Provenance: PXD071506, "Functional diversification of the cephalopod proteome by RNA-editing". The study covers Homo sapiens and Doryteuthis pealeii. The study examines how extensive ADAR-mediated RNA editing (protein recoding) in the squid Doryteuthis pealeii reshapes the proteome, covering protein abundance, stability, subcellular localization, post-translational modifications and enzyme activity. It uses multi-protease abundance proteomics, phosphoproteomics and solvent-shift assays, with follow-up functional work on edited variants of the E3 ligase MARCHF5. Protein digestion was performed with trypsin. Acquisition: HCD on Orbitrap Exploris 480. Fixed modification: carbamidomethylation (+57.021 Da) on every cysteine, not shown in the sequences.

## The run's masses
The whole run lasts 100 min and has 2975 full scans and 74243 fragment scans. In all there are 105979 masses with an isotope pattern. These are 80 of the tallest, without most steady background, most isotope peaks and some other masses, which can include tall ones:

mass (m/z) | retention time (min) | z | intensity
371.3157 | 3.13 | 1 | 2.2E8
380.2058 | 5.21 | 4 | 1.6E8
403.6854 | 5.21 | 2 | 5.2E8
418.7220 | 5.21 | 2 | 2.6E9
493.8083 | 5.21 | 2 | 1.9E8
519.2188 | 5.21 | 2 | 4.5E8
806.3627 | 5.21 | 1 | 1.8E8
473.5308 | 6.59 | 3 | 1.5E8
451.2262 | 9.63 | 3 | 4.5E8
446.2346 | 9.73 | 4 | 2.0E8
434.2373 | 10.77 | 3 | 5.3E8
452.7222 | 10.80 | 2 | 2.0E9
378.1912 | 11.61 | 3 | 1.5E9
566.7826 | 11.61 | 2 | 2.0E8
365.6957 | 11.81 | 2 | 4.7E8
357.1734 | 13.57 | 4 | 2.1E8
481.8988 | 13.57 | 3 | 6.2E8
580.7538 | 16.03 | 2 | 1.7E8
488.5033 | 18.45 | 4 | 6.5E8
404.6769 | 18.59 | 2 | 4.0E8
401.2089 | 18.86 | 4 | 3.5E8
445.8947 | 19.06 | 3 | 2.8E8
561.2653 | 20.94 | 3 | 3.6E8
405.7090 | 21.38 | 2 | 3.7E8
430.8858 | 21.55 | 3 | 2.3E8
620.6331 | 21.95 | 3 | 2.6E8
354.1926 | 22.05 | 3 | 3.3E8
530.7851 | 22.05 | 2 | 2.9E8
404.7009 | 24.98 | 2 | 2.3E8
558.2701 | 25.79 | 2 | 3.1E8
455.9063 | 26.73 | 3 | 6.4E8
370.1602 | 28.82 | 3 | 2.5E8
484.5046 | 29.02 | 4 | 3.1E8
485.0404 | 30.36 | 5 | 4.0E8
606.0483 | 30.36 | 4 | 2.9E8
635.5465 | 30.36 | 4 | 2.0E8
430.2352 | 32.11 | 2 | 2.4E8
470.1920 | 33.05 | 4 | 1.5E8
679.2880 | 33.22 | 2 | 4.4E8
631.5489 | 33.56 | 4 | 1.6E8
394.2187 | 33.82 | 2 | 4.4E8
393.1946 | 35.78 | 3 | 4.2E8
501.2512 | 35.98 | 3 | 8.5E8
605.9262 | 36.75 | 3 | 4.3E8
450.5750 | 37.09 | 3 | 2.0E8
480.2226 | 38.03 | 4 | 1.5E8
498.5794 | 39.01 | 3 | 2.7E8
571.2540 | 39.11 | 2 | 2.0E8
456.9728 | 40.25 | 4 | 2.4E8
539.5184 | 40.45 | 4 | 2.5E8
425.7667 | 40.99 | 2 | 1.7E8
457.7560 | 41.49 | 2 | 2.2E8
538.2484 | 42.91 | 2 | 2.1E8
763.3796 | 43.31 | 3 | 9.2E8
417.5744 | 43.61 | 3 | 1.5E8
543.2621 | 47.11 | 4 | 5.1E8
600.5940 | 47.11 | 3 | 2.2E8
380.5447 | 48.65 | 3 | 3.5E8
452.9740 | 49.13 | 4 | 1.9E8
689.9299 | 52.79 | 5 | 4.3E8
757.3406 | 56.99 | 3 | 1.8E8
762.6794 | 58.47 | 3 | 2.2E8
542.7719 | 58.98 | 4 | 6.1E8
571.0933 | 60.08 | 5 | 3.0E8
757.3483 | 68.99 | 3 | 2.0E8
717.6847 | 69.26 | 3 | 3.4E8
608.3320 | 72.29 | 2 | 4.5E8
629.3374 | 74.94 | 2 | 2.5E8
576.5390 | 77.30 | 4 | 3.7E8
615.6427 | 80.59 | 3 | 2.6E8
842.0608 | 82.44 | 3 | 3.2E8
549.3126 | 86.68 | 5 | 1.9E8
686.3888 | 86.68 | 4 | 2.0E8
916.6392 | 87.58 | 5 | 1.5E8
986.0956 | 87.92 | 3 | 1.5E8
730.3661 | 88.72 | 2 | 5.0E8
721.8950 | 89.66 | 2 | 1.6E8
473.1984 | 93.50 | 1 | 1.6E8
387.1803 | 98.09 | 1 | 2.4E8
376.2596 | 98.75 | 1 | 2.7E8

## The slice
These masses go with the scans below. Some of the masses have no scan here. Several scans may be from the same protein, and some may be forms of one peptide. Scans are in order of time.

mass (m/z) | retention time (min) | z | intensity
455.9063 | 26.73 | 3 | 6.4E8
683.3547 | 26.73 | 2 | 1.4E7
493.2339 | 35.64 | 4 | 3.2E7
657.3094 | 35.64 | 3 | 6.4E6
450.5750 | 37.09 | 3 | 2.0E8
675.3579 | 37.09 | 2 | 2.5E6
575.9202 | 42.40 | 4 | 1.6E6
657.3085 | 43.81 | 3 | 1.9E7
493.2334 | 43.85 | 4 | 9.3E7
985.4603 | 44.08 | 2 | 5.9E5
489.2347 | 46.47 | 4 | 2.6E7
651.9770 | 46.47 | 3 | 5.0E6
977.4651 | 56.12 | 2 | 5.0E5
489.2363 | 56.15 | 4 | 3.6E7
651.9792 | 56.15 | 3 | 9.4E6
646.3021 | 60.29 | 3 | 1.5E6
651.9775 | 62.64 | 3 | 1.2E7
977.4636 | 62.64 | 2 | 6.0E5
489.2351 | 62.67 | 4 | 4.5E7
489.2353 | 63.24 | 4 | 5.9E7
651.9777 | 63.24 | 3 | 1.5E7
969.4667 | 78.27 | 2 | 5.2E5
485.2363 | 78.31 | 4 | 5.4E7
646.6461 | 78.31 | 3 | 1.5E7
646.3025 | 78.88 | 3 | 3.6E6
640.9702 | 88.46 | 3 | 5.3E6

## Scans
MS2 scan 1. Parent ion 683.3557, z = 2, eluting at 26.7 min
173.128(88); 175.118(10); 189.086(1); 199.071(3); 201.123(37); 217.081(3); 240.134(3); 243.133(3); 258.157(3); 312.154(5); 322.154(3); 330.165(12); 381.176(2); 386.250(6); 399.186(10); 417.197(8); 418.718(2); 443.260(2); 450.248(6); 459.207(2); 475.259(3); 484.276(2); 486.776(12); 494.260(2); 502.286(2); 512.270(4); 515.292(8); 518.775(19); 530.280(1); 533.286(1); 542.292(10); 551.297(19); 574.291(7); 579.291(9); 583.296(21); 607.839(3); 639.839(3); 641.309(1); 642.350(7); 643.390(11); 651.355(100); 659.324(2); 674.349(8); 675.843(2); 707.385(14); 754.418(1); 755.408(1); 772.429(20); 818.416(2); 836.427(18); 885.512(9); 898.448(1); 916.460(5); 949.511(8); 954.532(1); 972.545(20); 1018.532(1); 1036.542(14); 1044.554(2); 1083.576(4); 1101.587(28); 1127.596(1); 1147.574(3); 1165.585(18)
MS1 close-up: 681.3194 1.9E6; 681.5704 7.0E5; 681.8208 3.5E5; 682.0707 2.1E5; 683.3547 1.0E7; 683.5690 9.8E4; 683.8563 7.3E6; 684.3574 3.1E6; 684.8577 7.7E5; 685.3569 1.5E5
Assignment: SIESLEKEKM(+15.99)R (0.99)
From: 70 kDa neurofilament protein (Q01241, Doryteuthis pealeii)
Annotated peaks:
| m/z | ion |
|---|---|
| 173.128 | a(2)+ |
| 175.118 | y(1)+ |
| 189.086 | int ES-CO |
| 199.071 | int ES-H2O |
| 201.123 | b(2)+ |
| 217.081 | int ES |
| 243.133 | int IE |
| 258.157 | y(2)-CH4SO+ |
| 312.154 | b(3)-H2O+ |
| 322.154 | y(2)+ |
| 330.165 | b(3)+ |
| 386.250 | y(3)-CH4SO+ |
| 399.186 | b(4)-H2O+ |
| 417.197 | b(4)+ |
| 418.718 | y(6)++ |
| 443.260 | y(7)-CH4SO++ |
| 450.248 | y(3)+ |
| 459.207 | int ESLE |
| 475.259 | y(7)++ |
| 486.776 | y(8)-CH4SO++ |
| 502.286 | a(5)+ |
| 512.270 | b(5)-H2O+ |
| 515.292 | y(4)-CH4SO+ |
| 518.775 | y(8)++ |
| 530.280 | b(5)+ |
| 551.297 | y(9)-CH4SO++ |
| 574.291 | y(9)-H2O++ |
| 579.291 | y(4)+ |
| 583.296 | y(9)++ |
| 607.839 | y(10)-CH4SO++ |
| 639.839 | y(10)++ |
| 641.309 | b(6)-H2O+ |
| 643.390 | y(5)-CH4SO+ |
| 651.355 | parent-CH4SO++ |
| 659.324 | b(6)+ |
| 674.349 | parent-H2O++ |
| 707.385 | y(5)+ |
| 772.429 | y(6)-CH4SO+ |
| 818.416 | y(6)-H2O+ |
| 836.427 | y(6)+ |
| 885.512 | y(7)-CH4SO+ |
| 898.448 | b(8)-H2O+ |
| 916.460 | b(8)+ |
| 949.511 | y(7)+ |
| 972.545 | y(8)-CH4SO+ |
| 1018.532 | y(8)-H2O+ |
| 1036.542 | y(8)+ |
| 1044.554 | b(9)+ |
| 1101.587 | y(9)-CH4SO+ |
| 1127.596 | b(10)-CH4SO+ |
| 1147.574 | y(9)-H2O+ |
| 1165.585 | y(9)+ |

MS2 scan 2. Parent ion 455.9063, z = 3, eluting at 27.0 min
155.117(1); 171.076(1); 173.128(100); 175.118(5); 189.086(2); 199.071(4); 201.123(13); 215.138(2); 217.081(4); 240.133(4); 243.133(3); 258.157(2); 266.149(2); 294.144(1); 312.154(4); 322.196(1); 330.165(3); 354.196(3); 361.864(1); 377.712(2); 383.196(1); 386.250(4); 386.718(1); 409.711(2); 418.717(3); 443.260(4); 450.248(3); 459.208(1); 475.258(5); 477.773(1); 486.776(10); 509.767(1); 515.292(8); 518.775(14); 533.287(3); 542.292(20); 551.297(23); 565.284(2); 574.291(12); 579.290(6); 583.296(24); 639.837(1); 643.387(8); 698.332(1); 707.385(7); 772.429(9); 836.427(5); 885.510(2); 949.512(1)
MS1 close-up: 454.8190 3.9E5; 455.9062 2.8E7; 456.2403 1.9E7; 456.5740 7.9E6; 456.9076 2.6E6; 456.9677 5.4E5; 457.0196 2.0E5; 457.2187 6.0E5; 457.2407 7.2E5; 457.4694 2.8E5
Same neutral mass as scan 1, in a different charge state and at about the same time. The peaks in common include scan 1's y(5)+, y(6)+, y(6)++, y(7)+, y(7)++, y(8)++, y(9)++ and y(10)++.
Assignment: SIESLEKEKM(+15.99)R (0.99)
From: 70 kDa neurofilament protein (Q01241, Doryteuthis pealeii)
Annotated peaks:
| m/z | ion |
|---|---|
| 173.128 | a(2)+ |
| 175.118 | y(1)+ |
| 189.086 | int ES-CO |
| 199.071 | int ES-H2O |
| 201.123 | b(2)+ |
| 215.138 | int IE-CO |
| 217.081 | int ES |
| 243.133 | int IE |
| 258.157 | y(2)-CH4SO+ |
| 312.154 | b(3)-H2O+ |
| 322.196 | y(5)-CH4SO++ |
| 330.165 | b(3)+ |
| 354.196 | y(5)++ |
| 386.250 | y(3)-CH4SO+ |
| 386.718 | y(6)-CH4SO++ |
| 409.711 | y(6)-H2O++ |
| 418.717 | y(6)++ |
| 443.260 | y(7)-CH4SO++ |
| 450.248 | y(3)+ |
| 459.208 | int ESLE |
| 475.258 | y(7)++ |
| 486.776 | y(8)-CH4SO++ |
| 509.767 | y(8)-H2O++ |
| 515.292 | y(4)-CH4SO+ |
| 518.775 | y(8)++ |
| 551.297 | y(9)-CH4SO++ |
| 574.291 | y(9)-H2O++ |
| 579.290 | y(4)+ |
| 583.296 | y(9)++ |
| 639.837 | y(10)++ |
| 643.387 | y(5)-CH4SO+ |
| 707.385 | y(5)+ |
| 772.429 | y(6)-CH4SO+ |
| 836.427 | y(6)+ |
| 885.510 | y(7)-CH4SO+ |
| 949.512 | y(7)+ |

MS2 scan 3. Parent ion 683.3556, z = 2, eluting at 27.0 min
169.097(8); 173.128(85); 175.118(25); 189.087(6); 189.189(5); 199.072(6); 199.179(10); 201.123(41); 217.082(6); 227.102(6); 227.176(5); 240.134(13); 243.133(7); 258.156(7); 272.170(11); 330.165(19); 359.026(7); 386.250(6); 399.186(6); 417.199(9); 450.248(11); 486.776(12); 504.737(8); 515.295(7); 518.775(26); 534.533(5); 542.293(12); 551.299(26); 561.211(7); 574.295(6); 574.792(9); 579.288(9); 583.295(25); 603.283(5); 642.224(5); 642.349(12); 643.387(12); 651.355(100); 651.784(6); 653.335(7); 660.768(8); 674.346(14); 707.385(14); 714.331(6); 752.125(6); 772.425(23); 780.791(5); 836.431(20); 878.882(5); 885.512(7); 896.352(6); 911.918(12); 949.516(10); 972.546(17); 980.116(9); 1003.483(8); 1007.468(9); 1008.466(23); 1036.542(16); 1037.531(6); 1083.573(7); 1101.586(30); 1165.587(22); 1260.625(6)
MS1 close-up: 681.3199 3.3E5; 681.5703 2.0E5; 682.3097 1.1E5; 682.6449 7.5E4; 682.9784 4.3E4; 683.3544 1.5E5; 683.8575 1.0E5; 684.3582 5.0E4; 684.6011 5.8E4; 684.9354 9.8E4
The same precursor as scan 1 and at about the same time. Recurring here: scan 1's y(4)+, y(5)+, y(6)+, y(7)+, y(8)+, y(8)++, y(9)+ and y(9)++.
Assignment: SIESLEKEKM(+15.99)R (0.99)
From: 70 kDa neurofilament protein (Q01241, Doryteuthis pealeii)
Annotated peaks:
| m/z | ion |
|---|---|
| 173.128 | a(2)+ |
| 175.118 | y(1)+ |
| 189.087 | int ES-CO |
| 199.072 | int ES-H2O |
| 201.123 | b(2)+ |
| 217.082 | int ES |
| 243.133 | int IE |
| 258.156 | y(2)-CH4SO+ |
| 330.165 | b(3)+ |
| 386.250 | y(3)-CH4SO+ |
| 399.186 | b(4)-H2O+ |
| 417.199 | b(4)+ |
| 450.248 | y(3)+ |
| 486.776 | y(8)-CH4SO++ |
| 515.295 | y(4)-CH4SO+ |
| 518.775 | y(8)++ |
| 551.299 | y(9)-CH4SO++ |
| 574.295 | y(9)-H2O++ |
| 579.288 | y(4)+ |
| 583.295 | y(9)++ |
| 643.387 | y(5)-CH4SO+ |
| 651.355 | parent-CH4SO++ |
| 674.346 | parent-H2O++ |
| 707.385 | y(5)+ |
| 772.425 | y(6)-CH4SO+ |
| 836.431 | y(6)+ |
| 885.512 | y(7)-CH4SO+ |
| 949.516 | y(7)+ |
| 972.546 | y(8)-CH4SO+ |
| 1036.542 | y(8)+ |
| 1101.586 | y(9)-CH4SO+ |
| 1165.587 | y(9)+ |

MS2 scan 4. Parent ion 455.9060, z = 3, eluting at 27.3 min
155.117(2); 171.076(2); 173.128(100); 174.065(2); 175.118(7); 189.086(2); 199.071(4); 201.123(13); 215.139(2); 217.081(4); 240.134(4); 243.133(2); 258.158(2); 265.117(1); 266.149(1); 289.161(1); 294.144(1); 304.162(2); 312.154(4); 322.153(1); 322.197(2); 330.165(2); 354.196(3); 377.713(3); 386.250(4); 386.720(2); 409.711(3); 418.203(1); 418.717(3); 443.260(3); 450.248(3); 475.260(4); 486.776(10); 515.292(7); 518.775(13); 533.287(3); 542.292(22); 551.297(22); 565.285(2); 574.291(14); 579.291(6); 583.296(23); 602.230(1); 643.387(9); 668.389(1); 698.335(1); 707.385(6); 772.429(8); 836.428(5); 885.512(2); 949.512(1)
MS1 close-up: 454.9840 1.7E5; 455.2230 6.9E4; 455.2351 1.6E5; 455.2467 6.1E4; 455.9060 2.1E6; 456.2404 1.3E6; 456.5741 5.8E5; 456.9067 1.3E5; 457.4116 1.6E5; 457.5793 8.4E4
Same neutral mass as scan 3, in a different charge state and at about the same time. Recurring here: that scan's y(1)+, y(3)+, y(4)+, y(5)+, y(6)+, y(7)+, y(8)++ and y(9)++.
Assignment: SIESLEKEKM(+15.99)R (0.99)
From: 70 kDa neurofilament protein (Q01241, Doryteuthis pealeii)
Annotated peaks:
| m/z | ion |
|---|---|
| 173.128 | a(2)+ |
| 175.118 | y(1)+ |
| 189.086 | int ES-CO |
| 199.071 | int ES-H2O |
| 201.123 | b(2)+ |
| 215.139 | int IE-CO |
| 217.081 | int ES |
| 243.133 | int IE |
| 258.158 | y(2)-CH4SO+ |
| 312.154 | b(3)-H2O+ |
| 322.153 | y(2)+ |
| 322.197 | y(5)-CH4SO++ |
| 330.165 | b(3)+ |
| 354.196 | y(5)++ |
| 386.250 | y(3)-CH4SO+ |
| 386.720 | y(6)-CH4SO++ |
| 409.711 | y(6)-H2O++ |
| 418.717 | y(6)++ |
| 443.260 | y(7)-CH4SO++ |
| 450.248 | y(3)+ |
| 475.260 | y(7)++ |
| 486.776 | y(8)-CH4SO++ |
| 515.292 | y(4)-CH4SO+ |
| 518.775 | y(8)++ |
| 551.297 | y(9)-CH4SO++ |
| 574.291 | y(9)-H2O++ |
| 579.291 | y(4)+ |
| 583.296 | y(9)++ |
| 643.387 | y(5)-CH4SO+ |
| 707.385 | y(5)+ |
| 772.429 | y(6)-CH4SO+ |
| 836.428 | y(6)+ |
| 885.512 | y(7)-CH4SO+ |
| 949.512 | y(7)+ |

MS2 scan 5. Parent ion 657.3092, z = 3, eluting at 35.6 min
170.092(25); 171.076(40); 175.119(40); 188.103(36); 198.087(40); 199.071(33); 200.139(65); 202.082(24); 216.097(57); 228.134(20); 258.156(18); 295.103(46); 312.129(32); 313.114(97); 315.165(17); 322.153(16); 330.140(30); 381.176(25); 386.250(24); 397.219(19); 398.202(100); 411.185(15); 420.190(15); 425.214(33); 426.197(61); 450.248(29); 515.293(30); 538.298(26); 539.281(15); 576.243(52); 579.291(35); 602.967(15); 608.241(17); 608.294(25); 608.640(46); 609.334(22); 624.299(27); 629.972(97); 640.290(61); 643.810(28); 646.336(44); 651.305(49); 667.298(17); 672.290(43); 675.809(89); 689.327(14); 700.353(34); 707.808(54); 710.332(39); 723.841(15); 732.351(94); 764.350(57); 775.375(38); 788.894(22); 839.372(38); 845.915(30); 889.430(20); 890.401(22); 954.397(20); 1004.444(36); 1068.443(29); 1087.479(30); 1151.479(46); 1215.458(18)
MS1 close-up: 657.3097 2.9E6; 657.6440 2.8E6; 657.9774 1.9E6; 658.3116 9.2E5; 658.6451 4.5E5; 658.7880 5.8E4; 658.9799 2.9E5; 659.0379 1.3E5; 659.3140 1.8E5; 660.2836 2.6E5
Assignment: QSNILAKM(+15.99)NDEMEKM(+15.99)R (0.99)
From: 70 kDa neurofilament protein (Q01241, Doryteuthis pealeii)
Annotated peaks:
| m/z | ion |
|---|---|
| 175.119 | y(1)+ |
| 188.103 | a(2)+ |
| 198.087 | b(2)-H2O+ |
| 199.071 | b(2)-NH3+ |
| 200.139 | int AK |
| 202.082 | int SN |
| 216.097 | b(2)+ |
| 228.134 | int NI |
| 258.156 | y(2)-CH4SO+ |
| 312.129 | b(3)-H2O+ |
| 313.114 | b(3)-NH3+ |
| 315.165 | int SNI |
| 322.153 | y(2)+ |
| 330.140 | b(3)+ |
| 386.250 | y(3)-CH4SO+ |
| 411.185 | y(6)-H2O++ |
| 420.190 | y(6)++ |
| 425.214 | b(4)-H2O+ |
| 426.197 | b(4)-NH3+ |
| 450.248 | y(3)+ |
| 515.293 | y(4)-CH4SO+ |
| 538.298 | b(5)-H2O+ |
| 539.281 | b(5)-NH3+ |
| 576.243 | y(9)-CH4SO++ |
| 579.291 | y(4)+ |
| 608.241 | y(9)++ |
| 609.334 | b(6)-H2O+ |
| 640.290 | y(10)-CH4SO++ |
| 646.336 | y(5)-CH4SO+ |
| 651.305 | parent-H2O+++ |
| 672.290 | y(10)++ |
| 675.809 | y(11)-CH4SO++ |
| 707.808 | y(11)++ |
| 710.332 | y(5)+ |
| 732.351 | y(12)-CH4SO++ |
| 764.350 | y(12)++ |
| 775.375 | y(6)-CH4SO+ |
| 839.372 | y(6)+ |
| 890.401 | y(7)-CH4SO+ |
| 954.397 | y(7)+ |
| 1004.444 | y(8)-CH4SO+ |
| 1068.443 | y(8)+ |
| 1151.479 | y(9)-CH4SO+ |

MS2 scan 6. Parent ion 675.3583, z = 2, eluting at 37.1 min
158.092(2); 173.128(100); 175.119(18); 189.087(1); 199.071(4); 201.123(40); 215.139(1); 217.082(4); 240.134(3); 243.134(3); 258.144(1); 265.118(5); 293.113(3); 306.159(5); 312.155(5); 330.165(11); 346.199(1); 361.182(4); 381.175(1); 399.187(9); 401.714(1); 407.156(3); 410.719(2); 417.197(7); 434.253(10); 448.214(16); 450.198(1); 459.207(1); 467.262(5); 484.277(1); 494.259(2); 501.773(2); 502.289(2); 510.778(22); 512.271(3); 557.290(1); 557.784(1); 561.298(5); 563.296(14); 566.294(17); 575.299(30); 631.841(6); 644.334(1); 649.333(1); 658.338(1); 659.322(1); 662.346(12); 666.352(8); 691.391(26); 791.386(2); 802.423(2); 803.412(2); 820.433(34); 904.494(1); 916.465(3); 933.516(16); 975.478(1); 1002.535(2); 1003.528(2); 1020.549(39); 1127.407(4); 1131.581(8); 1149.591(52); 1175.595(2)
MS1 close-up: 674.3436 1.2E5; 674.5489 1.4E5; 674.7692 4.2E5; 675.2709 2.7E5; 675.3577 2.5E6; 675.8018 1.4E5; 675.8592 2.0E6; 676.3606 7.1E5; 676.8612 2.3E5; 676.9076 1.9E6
Against scan 4, the neutral mass is about 15.99 Da lighter. Recurring here: scan 4's b(2)+, b(3)+ and y(1)+. Shifted by that mass, divided by the ion's charge: that scan's y(2)+ to 306.159, y(3)+ to 434.253, y(4)+ to 563.296, y(5)+ to 691.391, y(5)++ to 346.199.
Assignment: SIESLEKEKMR (0.99)
From: 70 kDa neurofilament protein (Q01241, Doryteuthis pealeii)
Annotated peaks:
| m/z | ion |
|---|---|
| 158.092 | y(1)-NH3+ |
| 173.128 | a(2)+ |
| 175.119 | y(1)+ |
| 189.087 | int ES-CO |
| 199.071 | int ES-H2O |
| 201.123 | b(2)+ |
| 215.139 | int IE-CO |
| 217.082 | int ES |
| 240.134 | int EK-H2O |
| 243.134 | int IE |
| 258.144 | int EK |
| 306.159 | y(2)+ |
| 312.155 | b(3)-H2O+ |
| 330.165 | b(3)+ |
| 346.199 | y(5)++ |
| 399.187 | b(4)-H2O+ |
| 401.714 | y(6)-H2O++ |
| 410.719 | y(6)++ |
| 417.197 | b(4)+ |
| 434.253 | y(3)+ |
| 459.207 | int ESLE |
| 467.262 | y(7)++ |
| 501.773 | y(8)-H2O++ |
| 510.778 | y(8)++ |
| 512.271 | b(5)-H2O+ |
| 563.296 | y(4)+ |
| 566.294 | y(9)-H2O++ |
| 575.299 | y(9)++ |
| 631.841 | y(10)++ |
| 659.322 | b(6)+ |
| 666.352 | parent-H2O++ |
| 691.391 | y(5)+ |
| 802.423 | y(6)-H2O+ |
| 803.412 | y(6)-NH3+ |
| 820.433 | y(6)+ |
| 916.465 | b(8)+ |
| 933.516 | y(7)+ |
| 1002.535 | y(8)-H2O+ |
| 1003.528 | y(8)-NH3+ |
| 1020.549 | y(8)+ |
| 1131.581 | y(9)-H2O+ |
| 1149.591 | y(9)+ |
| 1175.595 | b(10)+ |

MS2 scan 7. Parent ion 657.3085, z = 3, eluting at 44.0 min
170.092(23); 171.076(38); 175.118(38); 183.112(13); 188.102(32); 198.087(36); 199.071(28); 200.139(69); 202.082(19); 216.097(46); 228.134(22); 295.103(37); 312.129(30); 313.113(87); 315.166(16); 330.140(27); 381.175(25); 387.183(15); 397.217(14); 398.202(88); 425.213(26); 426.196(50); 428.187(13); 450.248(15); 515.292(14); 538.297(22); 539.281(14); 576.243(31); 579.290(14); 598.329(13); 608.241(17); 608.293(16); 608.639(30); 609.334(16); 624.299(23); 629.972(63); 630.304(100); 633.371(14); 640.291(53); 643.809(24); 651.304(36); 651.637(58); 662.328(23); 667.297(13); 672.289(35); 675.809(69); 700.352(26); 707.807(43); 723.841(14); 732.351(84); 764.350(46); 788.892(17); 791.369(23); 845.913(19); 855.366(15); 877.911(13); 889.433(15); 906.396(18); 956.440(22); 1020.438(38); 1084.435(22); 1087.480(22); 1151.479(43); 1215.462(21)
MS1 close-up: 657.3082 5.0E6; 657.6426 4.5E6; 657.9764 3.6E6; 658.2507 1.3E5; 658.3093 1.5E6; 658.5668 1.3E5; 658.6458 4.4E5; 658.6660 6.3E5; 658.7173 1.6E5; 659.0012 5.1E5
The same precursor as scan 5, but 8 min later. A modification may sit on another residue here, which would move the fragments between the two sites. Shared peaks include that scan's b(3)+, y(1)+, y(3)+, y(4)+, y(9)++, y(10)++, y(11)++ and y(12)++.
Assignment: QSNILAKMNDEM(+15.99)EKM(+15.99)R (0.99)
From: 70 kDa neurofilament protein (Q01241, Doryteuthis pealeii)
Annotated peaks:
| m/z | ion |
|---|---|
| 175.118 | y(1)+ |
| 188.102 | a(2)+ |
| 198.087 | b(2)-H2O+ |
| 199.071 | b(2)-NH3+ |
| 216.097 | b(2)+ |
| 312.129 | b(3)-H2O+ |
| 313.113 | b(3)-NH3+ |
| 315.166 | int SNI |
| 330.140 | b(3)+ |
| 425.213 | b(4)-H2O+ |
| 426.196 | b(4)-NH3+ |
| 428.187 | y(6)++ |
| 450.248 | y(3)+ |
| 515.292 | y(4)-CH4SO+ |
| 538.297 | b(5)-H2O+ |
| 539.281 | b(5)-NH3+ |
| 576.243 | y(9)-CH4SO++ |
| 579.290 | y(4)+ |
| 608.241 | y(9)++ |
| 609.334 | b(6)-H2O+ |
| 640.291 | y(10)-CH4SO++ |
| 651.304 | parent-H2O+++ |
| 651.637 | parent-NH3+++ |
| 662.328 | y(5)-CH4SO+ |
| 672.289 | y(10)++ |
| 675.809 | y(11)-CH4SO++ |
| 707.807 | y(11)++ |
| 732.351 | y(12)-CH4SO++ |
| 764.350 | y(12)++ |
| 791.369 | y(6)-CH4SO+ |
| 845.913 | y(14)-CH4SO++ |
| 855.366 | y(6)+ |
| 877.911 | y(14)++ |
| 906.396 | y(7)-CH4SO+ |
| 1020.438 | y(8)-CH4SO+ |
| 1084.435 | y(8)+ |
| 1151.479 | y(9)-CH4SO+ |

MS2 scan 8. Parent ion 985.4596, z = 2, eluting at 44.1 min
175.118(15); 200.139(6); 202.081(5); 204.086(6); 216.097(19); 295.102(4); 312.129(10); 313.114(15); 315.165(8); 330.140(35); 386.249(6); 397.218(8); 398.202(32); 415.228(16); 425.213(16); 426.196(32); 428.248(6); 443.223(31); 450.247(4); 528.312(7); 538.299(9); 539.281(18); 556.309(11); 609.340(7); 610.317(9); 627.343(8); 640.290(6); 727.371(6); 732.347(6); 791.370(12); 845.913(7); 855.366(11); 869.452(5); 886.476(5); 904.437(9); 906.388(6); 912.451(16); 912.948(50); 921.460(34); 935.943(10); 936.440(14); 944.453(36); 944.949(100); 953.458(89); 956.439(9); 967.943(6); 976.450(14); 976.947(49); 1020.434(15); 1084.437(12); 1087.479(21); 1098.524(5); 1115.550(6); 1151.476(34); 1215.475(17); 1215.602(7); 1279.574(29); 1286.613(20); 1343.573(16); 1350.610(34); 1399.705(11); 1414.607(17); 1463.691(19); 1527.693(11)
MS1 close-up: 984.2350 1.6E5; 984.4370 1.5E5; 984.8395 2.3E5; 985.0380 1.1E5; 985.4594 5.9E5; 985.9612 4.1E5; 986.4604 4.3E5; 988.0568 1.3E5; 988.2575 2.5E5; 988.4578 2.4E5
Same neutral mass as scan 7, at another charge and at about the same time. The peaks in common include scan 7's b(2)+, b(3)+, y(1)+, y(3)+, y(6)+ and y(8)+.
Assignment: QSNILAKMNDEM(+15.99)EKM(+15.99)R (0.99)
From: 70 kDa neurofilament protein (Q01241, Doryteuthis pealeii)
Annotated peaks:
| m/z | ion |
|---|---|
| 175.118 | y(1)+ |
| 216.097 | b(2)+ |
| 312.129 | b(3)-H2O+ |
| 313.114 | b(3)-NH3+ |
| 315.165 | int SNI |
| 330.140 | b(3)+ |
| 386.249 | y(3)-CH4SO+ |
| 415.228 | a(4)+ |
| 425.213 | b(4)-H2O+ |
| 426.196 | b(4)-NH3+ |
| 428.248 | int SNIL |
| 443.223 | b(4)+ |
| 450.247 | y(3)+ |
| 528.312 | a(5)+ |
| 538.299 | b(5)-H2O+ |
| 539.281 | b(5)-NH3+ |
| 556.309 | b(5)+ |
| 609.340 | b(6)-H2O+ |
| 610.317 | b(6)-NH3+ |
| 627.343 | b(6)+ |
| 791.370 | y(6)-CH4SO+ |
| 855.366 | y(6)+ |
| 869.452 | b(8)-NH3+ |
| 886.476 | b(8)+ |
| 953.458 | parent-CH4SO++ |
| 976.450 | parent-H2O++ |
| 976.947 | parent-NH3++ |
| 1020.434 | y(8)-CH4SO+ |
| 1084.437 | y(8)+ |
| 1098.524 | b(10)-NH3+ |
| 1115.550 | b(10)+ |
| 1151.476 | y(9)-CH4SO+ |
| 1215.475 | y(9)+ |
| 1279.574 | y(10)-CH4SO+ |
| 1343.573 | y(10)+ |
| 1350.610 | y(11)-CH4SO+ |
| 1414.607 | y(11)+ |
| 1463.691 | y(12)-CH4SO+ |
| 1527.693 | y(12)+ |

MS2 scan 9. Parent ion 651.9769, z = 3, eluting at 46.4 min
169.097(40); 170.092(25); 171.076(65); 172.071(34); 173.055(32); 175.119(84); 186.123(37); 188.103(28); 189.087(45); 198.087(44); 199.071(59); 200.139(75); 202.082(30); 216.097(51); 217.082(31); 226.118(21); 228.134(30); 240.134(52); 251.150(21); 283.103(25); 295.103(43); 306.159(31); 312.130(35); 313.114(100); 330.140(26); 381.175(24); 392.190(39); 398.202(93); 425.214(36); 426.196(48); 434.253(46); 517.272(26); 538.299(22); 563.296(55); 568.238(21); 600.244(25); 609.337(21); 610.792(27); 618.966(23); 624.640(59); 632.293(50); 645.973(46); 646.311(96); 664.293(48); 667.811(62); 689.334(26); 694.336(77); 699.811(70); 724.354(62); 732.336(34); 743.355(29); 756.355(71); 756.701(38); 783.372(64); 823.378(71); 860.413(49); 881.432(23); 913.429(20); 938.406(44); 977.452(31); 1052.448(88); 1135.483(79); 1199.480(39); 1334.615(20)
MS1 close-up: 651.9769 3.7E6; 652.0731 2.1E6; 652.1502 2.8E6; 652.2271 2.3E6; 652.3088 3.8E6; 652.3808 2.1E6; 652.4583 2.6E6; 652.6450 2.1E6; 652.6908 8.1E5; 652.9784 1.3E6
Against scan 7, this peptide measures about 15.99 Da lighter. Recurring here: scan 7's b(2)+, b(3)+ and y(1)+. Shifted by that mass, divided by the ion's charge: that scan's y(3)+ to 434.253, y(4)+ to 563.296, y(9)++ to 600.244, y(10)++ to 664.293, y(11)++ to 699.811.
Assignment: QSNILAKM(+15.99)NDEMEKMR (0.99)
From: 70 kDa neurofilament protein (Q01241, Doryteuthis pealeii)
Annotated peaks:
| m/z | ion |
|---|---|
| 175.119 | y(1)+ |
| 188.103 | a(2)+ |
| 198.087 | b(2)-H2O+ |
| 199.071 | b(2)-NH3+ |
| 200.139 | int AK |
| 202.082 | int SN |
| 216.097 | b(2)+ |
| 228.134 | int NI |
| 306.159 | y(2)+ |
| 312.130 | b(3)-H2O+ |
| 313.114 | b(3)-NH3+ |
| 330.140 | b(3)+ |
| 425.214 | b(4)-H2O+ |
| 426.196 | b(4)-NH3+ |
| 434.253 | y(3)+ |
| 538.299 | b(5)-H2O+ |
| 563.296 | y(4)+ |
| 600.244 | y(9)++ |
| 609.337 | b(6)-H2O+ |
| 632.293 | y(10)-CH4SO++ |
| 645.973 | parent-H2O+++ |
| 646.311 | parent-H2O+++ isotope |
| 664.293 | y(10)++ |
| 667.811 | y(11)-CH4SO++ |
| 694.336 | y(5)+ |
| 699.811 | y(11)++ |
| 724.354 | y(12)-CH4SO++ |
| 756.355 | y(12)++ |
| 823.378 | y(6)+ |
| 881.432 | y(15)-CH4SO++ |
| 913.429 | y(15)++ |
| 938.406 | y(7)+ |
| 1052.448 | y(8)+ |
| 1135.483 | y(9)-CH4SO+ |
| 1199.480 | y(9)+ |
| 1334.615 | y(11)-CH4SO+ |

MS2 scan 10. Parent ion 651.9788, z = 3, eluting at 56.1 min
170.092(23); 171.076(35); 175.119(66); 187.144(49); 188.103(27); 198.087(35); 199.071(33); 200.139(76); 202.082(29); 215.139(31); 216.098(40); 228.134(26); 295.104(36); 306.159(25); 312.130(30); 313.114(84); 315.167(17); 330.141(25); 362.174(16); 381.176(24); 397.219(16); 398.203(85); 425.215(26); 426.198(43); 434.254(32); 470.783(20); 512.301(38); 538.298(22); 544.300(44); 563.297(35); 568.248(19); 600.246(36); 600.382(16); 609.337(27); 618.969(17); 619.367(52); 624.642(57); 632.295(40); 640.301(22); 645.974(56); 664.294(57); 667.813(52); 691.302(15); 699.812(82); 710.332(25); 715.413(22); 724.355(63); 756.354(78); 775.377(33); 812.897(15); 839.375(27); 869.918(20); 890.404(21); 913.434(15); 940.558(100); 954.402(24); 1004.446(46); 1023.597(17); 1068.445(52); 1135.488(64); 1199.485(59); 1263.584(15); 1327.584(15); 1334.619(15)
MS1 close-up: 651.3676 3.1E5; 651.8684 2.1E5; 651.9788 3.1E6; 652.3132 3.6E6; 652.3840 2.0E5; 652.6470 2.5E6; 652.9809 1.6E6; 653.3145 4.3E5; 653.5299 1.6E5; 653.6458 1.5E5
Same precursor as scan 9, but 10 min later. A modification may sit on another residue here, which would move the fragments between the two sites. The peaks in common include scan 9's y(3)+, y(4)+, y(9)+, y(9)++, y(10)++, y(11)++, y(12)++ and y(15)++.
Assignment: QSNILAKMNDEM(+15.99)EKMR (0.99)
From: 70 kDa neurofilament protein (Q01241, Doryteuthis pealeii)
Annotated peaks:
| m/z | ion |
|---|---|
| 175.119 | y(1)+ |
| 188.103 | a(2)+ |
| 198.087 | b(2)-H2O+ |
| 199.071 | b(2)-NH3+ |
| 200.139 | int AK |
| 202.082 | int SN |
| 216.098 | b(2)+ |
| 228.134 | int NI |
| 306.159 | y(2)+ |
| 312.130 | b(3)-H2O+ |
| 313.114 | b(3)-NH3+ |
| 315.167 | int SNI |
| 330.141 | b(3)+ |
| 425.215 | b(4)-H2O+ |
| 426.198 | b(4)-NH3+ |
| 434.254 | y(3)+ |
| 538.298 | b(5)-H2O+ |
| 563.297 | y(4)+ |
| 568.248 | y(9)-CH4SO++ |
| 600.246 | y(9)++ |
| 609.337 | b(6)-H2O+ |
| 632.295 | y(10)-CH4SO++ |
| 645.974 | parent-H2O+++ |
| 664.294 | y(10)++ |
| 667.813 | y(11)-CH4SO++ |
| 691.302 | y(11)-NH3++ |
| 699.812 | y(11)++ |
| 710.332 | y(5)+ |
| 724.355 | y(12)-CH4SO++ |
| 756.354 | y(12)++ |
| 775.377 | y(6)-CH4SO+ |
| 812.897 | y(13)++ |
| 839.375 | y(6)+ |
| 869.918 | y(14)++ |
| 890.404 | b(15)++ |
| 913.434 | y(15)++ |
| 954.402 | y(7)+ |
| 1004.446 | y(8)-CH4SO+ |
| 1068.445 | y(8)+ |
| 1135.488 | y(9)-CH4SO+ |
| 1199.485 | y(9)+ |
| 1263.584 | y(10)-CH4SO+ |
| 1327.584 | y(10)+ |
| 1334.619 | y(11)-CH4SO+ |

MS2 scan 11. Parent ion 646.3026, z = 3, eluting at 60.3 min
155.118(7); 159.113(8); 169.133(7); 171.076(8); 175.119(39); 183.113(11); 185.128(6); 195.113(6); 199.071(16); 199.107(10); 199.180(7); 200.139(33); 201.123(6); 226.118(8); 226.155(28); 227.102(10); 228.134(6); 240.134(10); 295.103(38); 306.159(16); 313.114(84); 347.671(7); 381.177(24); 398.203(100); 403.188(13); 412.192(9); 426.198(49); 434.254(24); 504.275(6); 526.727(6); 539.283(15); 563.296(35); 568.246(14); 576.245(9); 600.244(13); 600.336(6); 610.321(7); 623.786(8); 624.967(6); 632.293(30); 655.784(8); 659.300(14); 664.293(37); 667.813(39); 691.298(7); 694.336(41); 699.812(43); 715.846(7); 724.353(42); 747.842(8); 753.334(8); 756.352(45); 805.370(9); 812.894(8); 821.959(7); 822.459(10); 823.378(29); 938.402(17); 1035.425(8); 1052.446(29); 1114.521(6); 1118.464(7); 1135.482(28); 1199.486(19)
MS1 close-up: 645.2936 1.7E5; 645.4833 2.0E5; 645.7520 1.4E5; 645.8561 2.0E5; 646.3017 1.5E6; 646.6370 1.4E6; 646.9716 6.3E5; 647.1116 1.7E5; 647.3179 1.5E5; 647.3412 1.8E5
Relative to scan 9, the neutral mass is about 17.02 Da lighter. The peaks in common include that scan's y(6)+, y(7)+, y(8)+, y(9)+, y(9)++, y(10)++, y(11)++ and y(12)++. Moved by the same mass: scan 9's b(2)+ to 199.071, b(3)+ to 313.114.
Assignment: (-17.03)-QSNILAKM(+15.99)NDEMEKMR (0.99)
From: 70 kDa neurofilament protein (Q01241, Doryteuthis pealeii)
Annotated peaks:
| m/z | ion |
|---|---|
| 171.076 | a(2)+ |
| 175.119 | y(1)+ |
| 185.128 | int LA |
| 199.071 | b(2)+ |
| 200.139 | int AK |
| 228.134 | int NI |
| 295.103 | b(3)-H2O+ |
| 306.159 | y(2)+ |
| 313.114 | b(3)+ |
| 347.671 | y(5)++ |
| 398.203 | a(4)+ |
| 403.188 | y(6)-H2O++ |
| 412.192 | y(6)++ |
| 426.198 | b(4)+ |
| 434.254 | y(3)+ |
| 526.727 | y(8)++ |
| 539.283 | b(5)+ |
| 563.296 | y(4)+ |
| 568.246 | y(9)-CH4SO++ |
| 600.244 | y(9)++ |
| 610.321 | b(6)+ |
| 624.967 | parent-CH4SO+++ |
| 632.293 | y(10)-CH4SO++ |
| 655.784 | y(10)-NH3++ |
| 664.293 | y(10)++ |
| 667.813 | y(11)-CH4SO++ |
| 691.298 | y(11)-NH3++ |
| 694.336 | y(5)+ |
| 699.812 | y(11)++ |
| 724.353 | y(12)-CH4SO++ |
| 747.842 | y(12)-NH3++ |
| 756.352 | y(12)++ |
| 805.370 | y(6)-H2O+ |
| 812.894 | y(13)++ |
| 823.378 | y(6)+ |
| 938.402 | y(7)+ |
| 1035.425 | y(8)-NH3+ |
| 1052.446 | y(8)+ |
| 1114.521 | b(10)+ |
| 1135.482 | y(9)-CH4SO+ |
| 1199.486 | y(9)+ |

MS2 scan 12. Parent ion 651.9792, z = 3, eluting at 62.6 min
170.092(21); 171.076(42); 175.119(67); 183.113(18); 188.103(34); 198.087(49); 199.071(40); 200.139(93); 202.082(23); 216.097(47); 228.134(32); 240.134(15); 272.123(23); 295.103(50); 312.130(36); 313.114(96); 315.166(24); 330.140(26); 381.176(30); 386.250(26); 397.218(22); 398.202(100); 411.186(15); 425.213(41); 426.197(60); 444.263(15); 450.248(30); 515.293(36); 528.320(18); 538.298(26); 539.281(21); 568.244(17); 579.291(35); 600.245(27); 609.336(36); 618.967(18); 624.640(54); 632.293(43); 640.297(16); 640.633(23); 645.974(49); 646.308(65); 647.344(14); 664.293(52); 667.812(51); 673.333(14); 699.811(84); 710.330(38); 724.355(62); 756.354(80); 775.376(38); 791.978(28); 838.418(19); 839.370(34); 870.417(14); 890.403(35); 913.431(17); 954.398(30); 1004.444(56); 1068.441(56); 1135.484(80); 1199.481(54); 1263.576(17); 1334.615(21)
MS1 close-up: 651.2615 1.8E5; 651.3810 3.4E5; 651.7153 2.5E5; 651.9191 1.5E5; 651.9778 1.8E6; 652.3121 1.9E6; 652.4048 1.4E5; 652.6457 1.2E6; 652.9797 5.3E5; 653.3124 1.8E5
Same precursor as scan 10, but 6 min later. A modification may sit on another residue here, which would move the fragments between the two sites. Recurring here: scan 10's y(7)+, y(8)+, y(9)+, y(9)++, y(10)++, y(11)++, y(12)++ and y(15)++.
Assignment: QSNILAKMNDEMEKM(+15.99)R (0.99)
From: 70 kDa neurofilament protein (Q01241, Doryteuthis pealeii)
Annotated peaks:
| m/z | ion |
|---|---|
| 175.119 | y(1)+ |
| 188.103 | a(2)+ |
| 198.087 | b(2)-H2O+ |
| 199.071 | b(2)-NH3+ |
| 200.139 | int AK |
| 202.082 | int SN |
| 216.097 | b(2)+ |
| 228.134 | int NI |
| 312.130 | b(3)-H2O+ |
| 313.114 | b(3)-NH3+ |
| 315.166 | int SNI |
| 330.140 | b(3)+ |
| 386.250 | y(3)-CH4SO+ |
| 411.186 | y(6)-H2O++ |
| 425.213 | b(4)-H2O+ |
| 426.197 | b(4)-NH3+ |
| 444.263 | int LAKM |
| 450.248 | y(3)+ |
| 515.293 | y(4)-CH4SO+ |
| 538.298 | b(5)-H2O+ |
| 539.281 | b(5)-NH3+ |
| 568.244 | y(9)-CH4SO++ |
| 579.291 | y(4)+ |
| 600.245 | y(9)++ |
| 609.336 | b(6)-H2O+ |
| 632.293 | y(10)-CH4SO++ |
| 645.974 | parent-H2O+++ |
| 646.308 | parent-NH3+++ |
| 664.293 | y(10)++ |
| 667.812 | y(11)-CH4SO++ |
| 699.811 | y(11)++ |
| 710.330 | y(5)+ |
| 724.355 | y(12)-CH4SO++ |
| 756.354 | y(12)++ |
| 775.376 | y(6)-CH4SO+ |
| 839.370 | y(6)+ |
| 890.403 | b(15)++ |
| 913.431 | y(15)++ |
| 954.398 | y(7)+ |
| 1004.444 | y(8)-CH4SO+ |
| 1068.441 | y(8)+ |
| 1135.484 | y(9)-CH4SO+ |
| 1199.481 | y(9)+ |
| 1263.576 | y(10)-CH4SO+ |
| 1334.615 | y(11)-CH4SO+ |

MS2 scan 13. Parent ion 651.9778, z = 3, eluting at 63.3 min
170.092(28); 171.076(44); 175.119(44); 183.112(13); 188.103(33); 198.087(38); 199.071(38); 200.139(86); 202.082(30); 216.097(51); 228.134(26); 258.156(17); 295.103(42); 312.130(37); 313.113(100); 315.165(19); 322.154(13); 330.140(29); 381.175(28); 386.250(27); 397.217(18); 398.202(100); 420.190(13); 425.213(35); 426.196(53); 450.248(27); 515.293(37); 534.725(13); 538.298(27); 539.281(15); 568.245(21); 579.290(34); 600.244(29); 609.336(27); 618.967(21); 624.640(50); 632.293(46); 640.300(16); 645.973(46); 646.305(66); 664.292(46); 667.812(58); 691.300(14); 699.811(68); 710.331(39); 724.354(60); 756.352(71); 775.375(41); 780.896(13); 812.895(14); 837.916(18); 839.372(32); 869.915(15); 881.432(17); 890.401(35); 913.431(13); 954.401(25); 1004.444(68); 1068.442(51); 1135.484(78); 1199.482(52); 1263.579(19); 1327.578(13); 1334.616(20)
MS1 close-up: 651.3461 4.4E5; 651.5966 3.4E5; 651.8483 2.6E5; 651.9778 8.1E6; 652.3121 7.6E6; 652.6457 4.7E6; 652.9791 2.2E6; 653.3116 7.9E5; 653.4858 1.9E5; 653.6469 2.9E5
The same precursor as scan 9, but 17 min later. A modification may sit on another residue here, which would move the fragments between the two sites. Shared peaks include scan 9's b(3)+, y(1)+, y(9)+, y(9)++, y(10)++, y(11)++, y(12)++ and y(15)++.
Assignment: QSNILAKMNDEMEKM(+15.99)R (0.99)
From: 70 kDa neurofilament protein (Q01241, Doryteuthis pealeii)
Annotated peaks:
| m/z | ion |
|---|---|
| 175.119 | y(1)+ |
| 188.103 | a(2)+ |
| 198.087 | b(2)-H2O+ |
| 199.071 | b(2)-NH3+ |
| 200.139 | int AK |
| 202.082 | int SN |
| 216.097 | b(2)+ |
| 228.134 | int NI |
| 258.156 | y(2)-CH4SO+ |
| 312.130 | b(3)-H2O+ |
| 313.113 | b(3)-NH3+ |
| 315.165 | int SNI |
| 322.154 | y(2)+ |
| 330.140 | b(3)+ |
| 386.250 | y(3)-CH4SO+ |
| 420.190 | y(6)++ |
| 425.213 | b(4)-H2O+ |
| 426.196 | b(4)-NH3+ |
| 450.248 | y(3)+ |
| 515.293 | y(4)-CH4SO+ |
| 534.725 | y(8)++ |
| 538.298 | b(5)-H2O+ |
| 539.281 | b(5)-NH3+ |
| 568.245 | y(9)-CH4SO++ |
| 579.290 | y(4)+ |
| 600.244 | y(9)++ |
| 609.336 | b(6)-H2O+ |
| 632.293 | y(10)-CH4SO++ |
| 645.973 | parent-H2O+++ |
| 646.305 | parent-NH3+++ |
| 664.292 | y(10)++ |
| 667.812 | y(11)-CH4SO++ |
| 691.300 | y(11)-NH3++ |
| 699.811 | y(11)++ |
| 710.331 | y(5)+ |
| 724.354 | y(12)-CH4SO++ |
| 756.352 | y(12)++ |
| 775.375 | y(6)-CH4SO+ |
| 780.896 | y(13)-CH4SO++ |
| 812.895 | y(13)++ |
| 837.916 | y(14)-CH4SO++ |
| 839.372 | y(6)+ |
| 869.915 | y(14)++ |
| 881.432 | y(15)-CH4SO++ |
| 890.401 | b(15)++ |
| 913.431 | y(15)++ |
| 954.401 | y(7)+ |
| 1004.444 | y(8)-CH4SO+ |
| 1068.442 | y(8)+ |
| 1135.484 | y(9)-CH4SO+ |
| 1199.482 | y(9)+ |
| 1263.579 | y(10)-CH4SO+ |
| 1327.578 | y(10)+ |
| 1334.616 | y(11)-CH4SO+ |

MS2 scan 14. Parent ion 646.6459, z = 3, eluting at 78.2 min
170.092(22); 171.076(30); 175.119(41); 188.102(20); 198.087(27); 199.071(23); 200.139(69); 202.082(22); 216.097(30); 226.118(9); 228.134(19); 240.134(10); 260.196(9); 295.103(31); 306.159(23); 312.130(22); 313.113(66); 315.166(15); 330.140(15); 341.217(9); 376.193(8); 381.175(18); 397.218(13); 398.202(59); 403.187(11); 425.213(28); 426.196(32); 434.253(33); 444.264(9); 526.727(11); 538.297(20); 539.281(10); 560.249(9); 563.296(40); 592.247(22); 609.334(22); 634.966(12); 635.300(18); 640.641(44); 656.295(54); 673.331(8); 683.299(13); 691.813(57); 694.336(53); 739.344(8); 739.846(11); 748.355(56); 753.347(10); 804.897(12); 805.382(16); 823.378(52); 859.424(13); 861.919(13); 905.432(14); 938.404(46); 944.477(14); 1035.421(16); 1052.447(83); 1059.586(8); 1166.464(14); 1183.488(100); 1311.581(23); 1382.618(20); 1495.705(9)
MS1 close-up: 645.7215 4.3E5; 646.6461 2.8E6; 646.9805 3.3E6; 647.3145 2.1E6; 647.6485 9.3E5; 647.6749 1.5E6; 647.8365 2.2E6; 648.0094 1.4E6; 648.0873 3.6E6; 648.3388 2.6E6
Relative to scan 9, this peptide measures about 15.99 Da lighter. Shared peaks include scan 9's y(1)+, y(2)+, y(3)+, y(4)+, y(5)+, y(6)+, y(7)+ and y(8)+. Moved by the same mass, divided by the ion's charge: scan 9's y(9)+ to 1183.488, y(9)++ to 592.247, y(10)++ to 656.295, y(11)++ to 691.813, y(12)++ to 748.355.
Assignment: QSNILAKMNDEMEKMR (0.99)
From: 70 kDa neurofilament protein (Q01241, Doryteuthis pealeii)
Annotated peaks:
| m/z | ion |
|---|---|
| 175.119 | y(1)+ |
| 188.102 | a(2)+ |
| 198.087 | b(2)-H2O+ |
| 199.071 | b(2)-NH3+ |
| 200.139 | int AK |
| 202.082 | int SN |
| 216.097 | b(2)+ |
| 228.134 | int NI |
| 306.159 | y(2)+ |
| 312.130 | b(3)-H2O+ |
| 313.113 | b(3)-NH3+ |
| 315.166 | int SNI |
| 330.140 | b(3)+ |
| 341.217 | int NIL |
| 403.187 | y(6)-H2O++ |
| 425.213 | b(4)-H2O+ |
| 426.196 | b(4)-NH3+ |
| 434.253 | y(3)+ |
| 444.264 | int LAKM |
| 526.727 | y(8)++ |
| 538.297 | b(5)-H2O+ |
| 539.281 | b(5)-NH3+ |
| 563.296 | y(4)+ |
| 592.247 | y(9)++ |
| 609.334 | b(6)-H2O+ |
| 640.641 | parent-H2O+++ |
| 656.295 | y(10)++ |
| 683.299 | y(11)-NH3++ |
| 691.813 | y(11)++ |
| 694.336 | y(5)+ |
| 739.344 | y(12)-H2O++ |
| 739.846 | y(12)-NH3++ |
| 748.355 | y(12)++ |
| 804.897 | y(13)++ |
| 823.378 | y(6)+ |
| 861.919 | y(14)++ |
| 905.432 | y(15)++ |
| 938.404 | y(7)+ |
| 1035.421 | y(8)-NH3+ |
| 1052.447 | y(8)+ |
| 1166.464 | y(9)-NH3+ |
| 1183.488 | y(9)+ |
| 1311.581 | y(10)+ |
| 1382.618 | y(11)+ |
| 1495.705 | y(12)+ |

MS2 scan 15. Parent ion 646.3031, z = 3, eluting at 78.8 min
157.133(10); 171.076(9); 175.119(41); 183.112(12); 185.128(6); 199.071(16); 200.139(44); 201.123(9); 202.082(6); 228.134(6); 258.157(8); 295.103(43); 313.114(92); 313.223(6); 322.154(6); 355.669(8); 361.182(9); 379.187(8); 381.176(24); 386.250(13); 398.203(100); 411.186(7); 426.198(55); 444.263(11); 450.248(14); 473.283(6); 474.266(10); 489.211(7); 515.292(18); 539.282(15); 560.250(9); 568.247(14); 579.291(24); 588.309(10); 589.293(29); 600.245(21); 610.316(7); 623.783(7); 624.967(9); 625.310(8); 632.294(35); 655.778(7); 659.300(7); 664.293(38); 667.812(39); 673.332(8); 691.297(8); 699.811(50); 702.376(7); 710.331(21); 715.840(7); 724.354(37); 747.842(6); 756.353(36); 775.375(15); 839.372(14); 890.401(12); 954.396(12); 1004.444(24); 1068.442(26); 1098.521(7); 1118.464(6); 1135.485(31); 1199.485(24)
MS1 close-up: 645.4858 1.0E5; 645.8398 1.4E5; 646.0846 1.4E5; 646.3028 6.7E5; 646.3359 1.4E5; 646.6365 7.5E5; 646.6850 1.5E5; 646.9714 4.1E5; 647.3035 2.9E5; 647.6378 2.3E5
The same precursor as scan 11, but 19 min later. A modification may sit on another residue here, which would move the fragments between the two sites. Shared peaks include that scan's b(5)+, b(6)+, y(1)+, y(9)+, y(9)++, y(10)++, y(11)++ and y(12)++.
Assignment: (-17.03)-QSNILAKMNDEMEKM(+15.99)R (0.99)
From: 70 kDa neurofilament protein (Q01241, Doryteuthis pealeii)
Annotated peaks:
| m/z | ion |
|---|---|
| 157.133 | int LA-CO |
| 171.076 | a(2)+ |
| 175.119 | y(1)+ |
| 185.128 | int LA |
| 199.071 | b(2)+ |
| 200.139 | int AK |
| 202.082 | int SN |
| 228.134 | int NI |
| 258.157 | y(2)-CH4SO+ |
| 295.103 | b(3)-H2O+ |
| 313.114 | b(3)+ |
| 313.223 | int LAK |
| 322.154 | y(2)+ |
| 355.669 | y(5)++ |
| 386.250 | y(3)-CH4SO+ |
| 398.203 | a(4)+ |
| 411.186 | y(6)-H2O++ |
| 426.198 | b(4)+ |
| 444.263 | int LAKM |
| 450.248 | y(3)+ |
| 489.211 | int KMND |
| 515.292 | y(4)-CH4SO+ |
| 539.282 | b(5)+ |
| 568.247 | y(9)-CH4SO++ |
| 579.291 | y(4)+ |
| 600.245 | y(9)++ |
| 610.316 | b(6)+ |
| 624.967 | parent-CH4SO+++ |
| 632.294 | y(10)-CH4SO++ |
| 655.778 | y(10)-NH3++ |
| 664.293 | y(10)++ |
| 667.812 | y(11)-CH4SO++ |
| 691.297 | y(11)-NH3++ |
| 699.811 | y(11)++ |
| 710.331 | y(5)+ |
| 724.354 | y(12)-CH4SO++ |
| 747.842 | y(12)-NH3++ |
| 756.353 | y(12)++ |
| 775.375 | y(6)-CH4SO+ |
| 839.372 | y(6)+ |
| 890.401 | y(7)-CH4SO+ |
| 954.396 | y(7)+ |
| 1004.444 | y(8)-CH4SO+ |
| 1068.442 | y(8)+ |
| 1098.521 | b(10)+ |
| 1135.485 | y(9)-CH4SO+ |
| 1199.485 | y(9)+ |

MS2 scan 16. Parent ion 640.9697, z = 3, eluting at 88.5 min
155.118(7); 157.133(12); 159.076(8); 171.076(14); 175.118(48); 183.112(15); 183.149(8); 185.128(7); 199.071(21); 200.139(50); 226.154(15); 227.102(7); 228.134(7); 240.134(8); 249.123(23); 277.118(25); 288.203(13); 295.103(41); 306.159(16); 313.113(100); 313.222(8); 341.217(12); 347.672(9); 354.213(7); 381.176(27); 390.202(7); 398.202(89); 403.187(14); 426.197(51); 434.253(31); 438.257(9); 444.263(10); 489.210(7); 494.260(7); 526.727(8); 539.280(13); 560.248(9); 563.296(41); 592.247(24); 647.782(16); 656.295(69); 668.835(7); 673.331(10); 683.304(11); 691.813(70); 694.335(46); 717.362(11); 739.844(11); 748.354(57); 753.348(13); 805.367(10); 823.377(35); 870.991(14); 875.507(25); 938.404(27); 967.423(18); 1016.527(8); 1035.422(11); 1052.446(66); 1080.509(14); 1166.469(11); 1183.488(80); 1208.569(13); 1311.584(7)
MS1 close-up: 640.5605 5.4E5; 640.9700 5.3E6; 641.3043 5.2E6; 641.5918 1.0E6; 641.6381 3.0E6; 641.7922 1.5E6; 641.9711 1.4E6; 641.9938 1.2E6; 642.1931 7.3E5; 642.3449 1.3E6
Against scan 11, this peptide measures about 16.00 Da lighter. The peaks in common include scan 11's y(3)+, y(4)+, y(5)+, y(5)++, y(6)+, y(7)+, y(8)+ and y(8)++. Moved by the same mass, divided by the ion's charge: scan 11's y(9)+ to 1183.488, y(9)++ to 592.247, y(10)++ to 656.295, y(11)++ to 691.813, y(12)++ to 748.354.
Assignment: (-17.03)-QSNILAKMNDEMEKMR (0.99)
From: 70 kDa neurofilament protein (Q01241, Doryteuthis pealeii)
Annotated peaks:
| m/z | ion |
|---|---|
| 157.133 | int LA-CO |
| 171.076 | a(2)+ |
| 175.118 | y(1)+ |
| 185.128 | int LA |
| 199.071 | b(2)+ |
| 200.139 | int AK |
| 228.134 | int NI |
| 295.103 | b(3)-H2O+ |
| 306.159 | y(2)+ |
| 313.113 | b(3)+ |
| 313.222 | int LAK |
| 341.217 | int NIL |
| 347.672 | y(5)++ |
| 398.202 | a(4)+ |
| 403.187 | y(6)-H2O++ |
| 426.197 | b(4)+ |
| 434.253 | y(3)+ |
| 444.263 | int LAKM |
| 489.210 | int KMND |
| 526.727 | y(8)++ |
| 539.280 | b(5)+ |
| 563.296 | y(4)+ |
| 592.247 | y(9)++ |
| 647.782 | y(10)-NH3++ |
| 656.295 | y(10)++ |
| 683.304 | y(11)-NH3++ |
| 691.813 | y(11)++ |
| 694.335 | y(5)+ |
| 739.844 | y(12)-NH3++ |
| 748.354 | y(12)++ |
| 805.367 | y(6)-H2O+ |
| 823.377 | y(6)+ |
| 938.404 | y(7)+ |
| 1035.422 | y(8)-NH3+ |
| 1052.446 | y(8)+ |
| 1080.509 | b(10)-H2O+ |
| 1166.469 | y(9)-NH3+ |
| 1183.488 | y(9)+ |
| 1311.584 | y(10)+ |

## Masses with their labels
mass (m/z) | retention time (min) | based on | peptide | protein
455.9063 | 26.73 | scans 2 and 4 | SIESLEKEKM(+15.99)R | 70 kDa neurofilament protein (Q01241)
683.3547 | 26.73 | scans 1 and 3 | SIESLEKEKM(+15.99)R | 70 kDa neurofilament protein (Q01241)
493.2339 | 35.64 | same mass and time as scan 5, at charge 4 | QSNILAKM(+15.99)NDEMEKM(+15.99)R | 70 kDa neurofilament protein (Q01241)
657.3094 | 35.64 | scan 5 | QSNILAKM(+15.99)NDEMEKM(+15.99)R | 70 kDa neurofilament protein (Q01241)
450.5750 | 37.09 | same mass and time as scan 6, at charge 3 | SIESLEKEKMR | 70 kDa neurofilament protein (Q01241)
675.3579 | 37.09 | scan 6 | SIESLEKEKMR | 70 kDa neurofilament protein (Q01241)
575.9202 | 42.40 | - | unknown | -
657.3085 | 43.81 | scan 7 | QSNILAKMNDEM(+15.99)EKM(+15.99)R | 70 kDa neurofilament protein (Q01241)
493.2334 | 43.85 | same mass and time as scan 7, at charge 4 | QSNILAKMNDEM(+15.99)EKM(+15.99)R | 70 kDa neurofilament protein (Q01241)
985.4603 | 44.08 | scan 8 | QSNILAKMNDEM(+15.99)EKM(+15.99)R | 70 kDa neurofilament protein (Q01241)
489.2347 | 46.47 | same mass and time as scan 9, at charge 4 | QSNILAKM(+15.99)NDEMEKMR | 70 kDa neurofilament protein (Q01241)
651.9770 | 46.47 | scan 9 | QSNILAKM(+15.99)NDEMEKMR | 70 kDa neurofilament protein (Q01241)
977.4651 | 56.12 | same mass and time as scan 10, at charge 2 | QSNILAKMNDEM(+15.99)EKMR | 70 kDa neurofilament protein (Q01241)
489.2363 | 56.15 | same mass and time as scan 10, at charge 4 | QSNILAKMNDEM(+15.99)EKMR | 70 kDa neurofilament protein (Q01241)
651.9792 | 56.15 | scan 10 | QSNILAKMNDEM(+15.99)EKMR | 70 kDa neurofilament protein (Q01241)
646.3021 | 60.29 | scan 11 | (-17.03)-QSNILAKM(+15.99)NDEMEKMR | 70 kDa neurofilament protein (Q01241)
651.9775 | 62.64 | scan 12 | QSNILAKMNDEMEKM(+15.99)R | 70 kDa neurofilament protein (Q01241)
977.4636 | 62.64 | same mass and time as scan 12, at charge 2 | QSNILAKMNDEMEKM(+15.99)R | 70 kDa neurofilament protein (Q01241)
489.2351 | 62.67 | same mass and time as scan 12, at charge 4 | QSNILAKMNDEMEKM(+15.99)R | 70 kDa neurofilament protein (Q01241)
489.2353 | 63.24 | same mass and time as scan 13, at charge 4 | QSNILAKMNDEMEKM(+15.99)R | 70 kDa neurofilament protein (Q01241)
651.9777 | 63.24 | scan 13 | QSNILAKMNDEMEKM(+15.99)R | 70 kDa neurofilament protein (Q01241)
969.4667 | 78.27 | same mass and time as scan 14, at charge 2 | QSNILAKMNDEMEKMR | 70 kDa neurofilament protein (Q01241)
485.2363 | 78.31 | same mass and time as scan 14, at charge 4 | QSNILAKMNDEMEKMR | 70 kDa neurofilament protein (Q01241)
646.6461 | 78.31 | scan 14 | QSNILAKMNDEMEKMR | 70 kDa neurofilament protein (Q01241)
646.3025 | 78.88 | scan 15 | (-17.03)-QSNILAKMNDEMEKM(+15.99)R | 70 kDa neurofilament protein (Q01241)
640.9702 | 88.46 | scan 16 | (-17.03)-QSNILAKMNDEMEKMR | 70 kDa neurofilament protein (Q01241)

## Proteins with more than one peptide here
- Scans 1, 2, 3, 4, 5, 6, 7, 8, 9, 10, 11, 12, 13, 14, 15 and 16: 2 peptides of 70 kDa neurofilament protein (Q01241, Doryteuthis pealeii). These scans cover residues 219-245 of its 615 residues.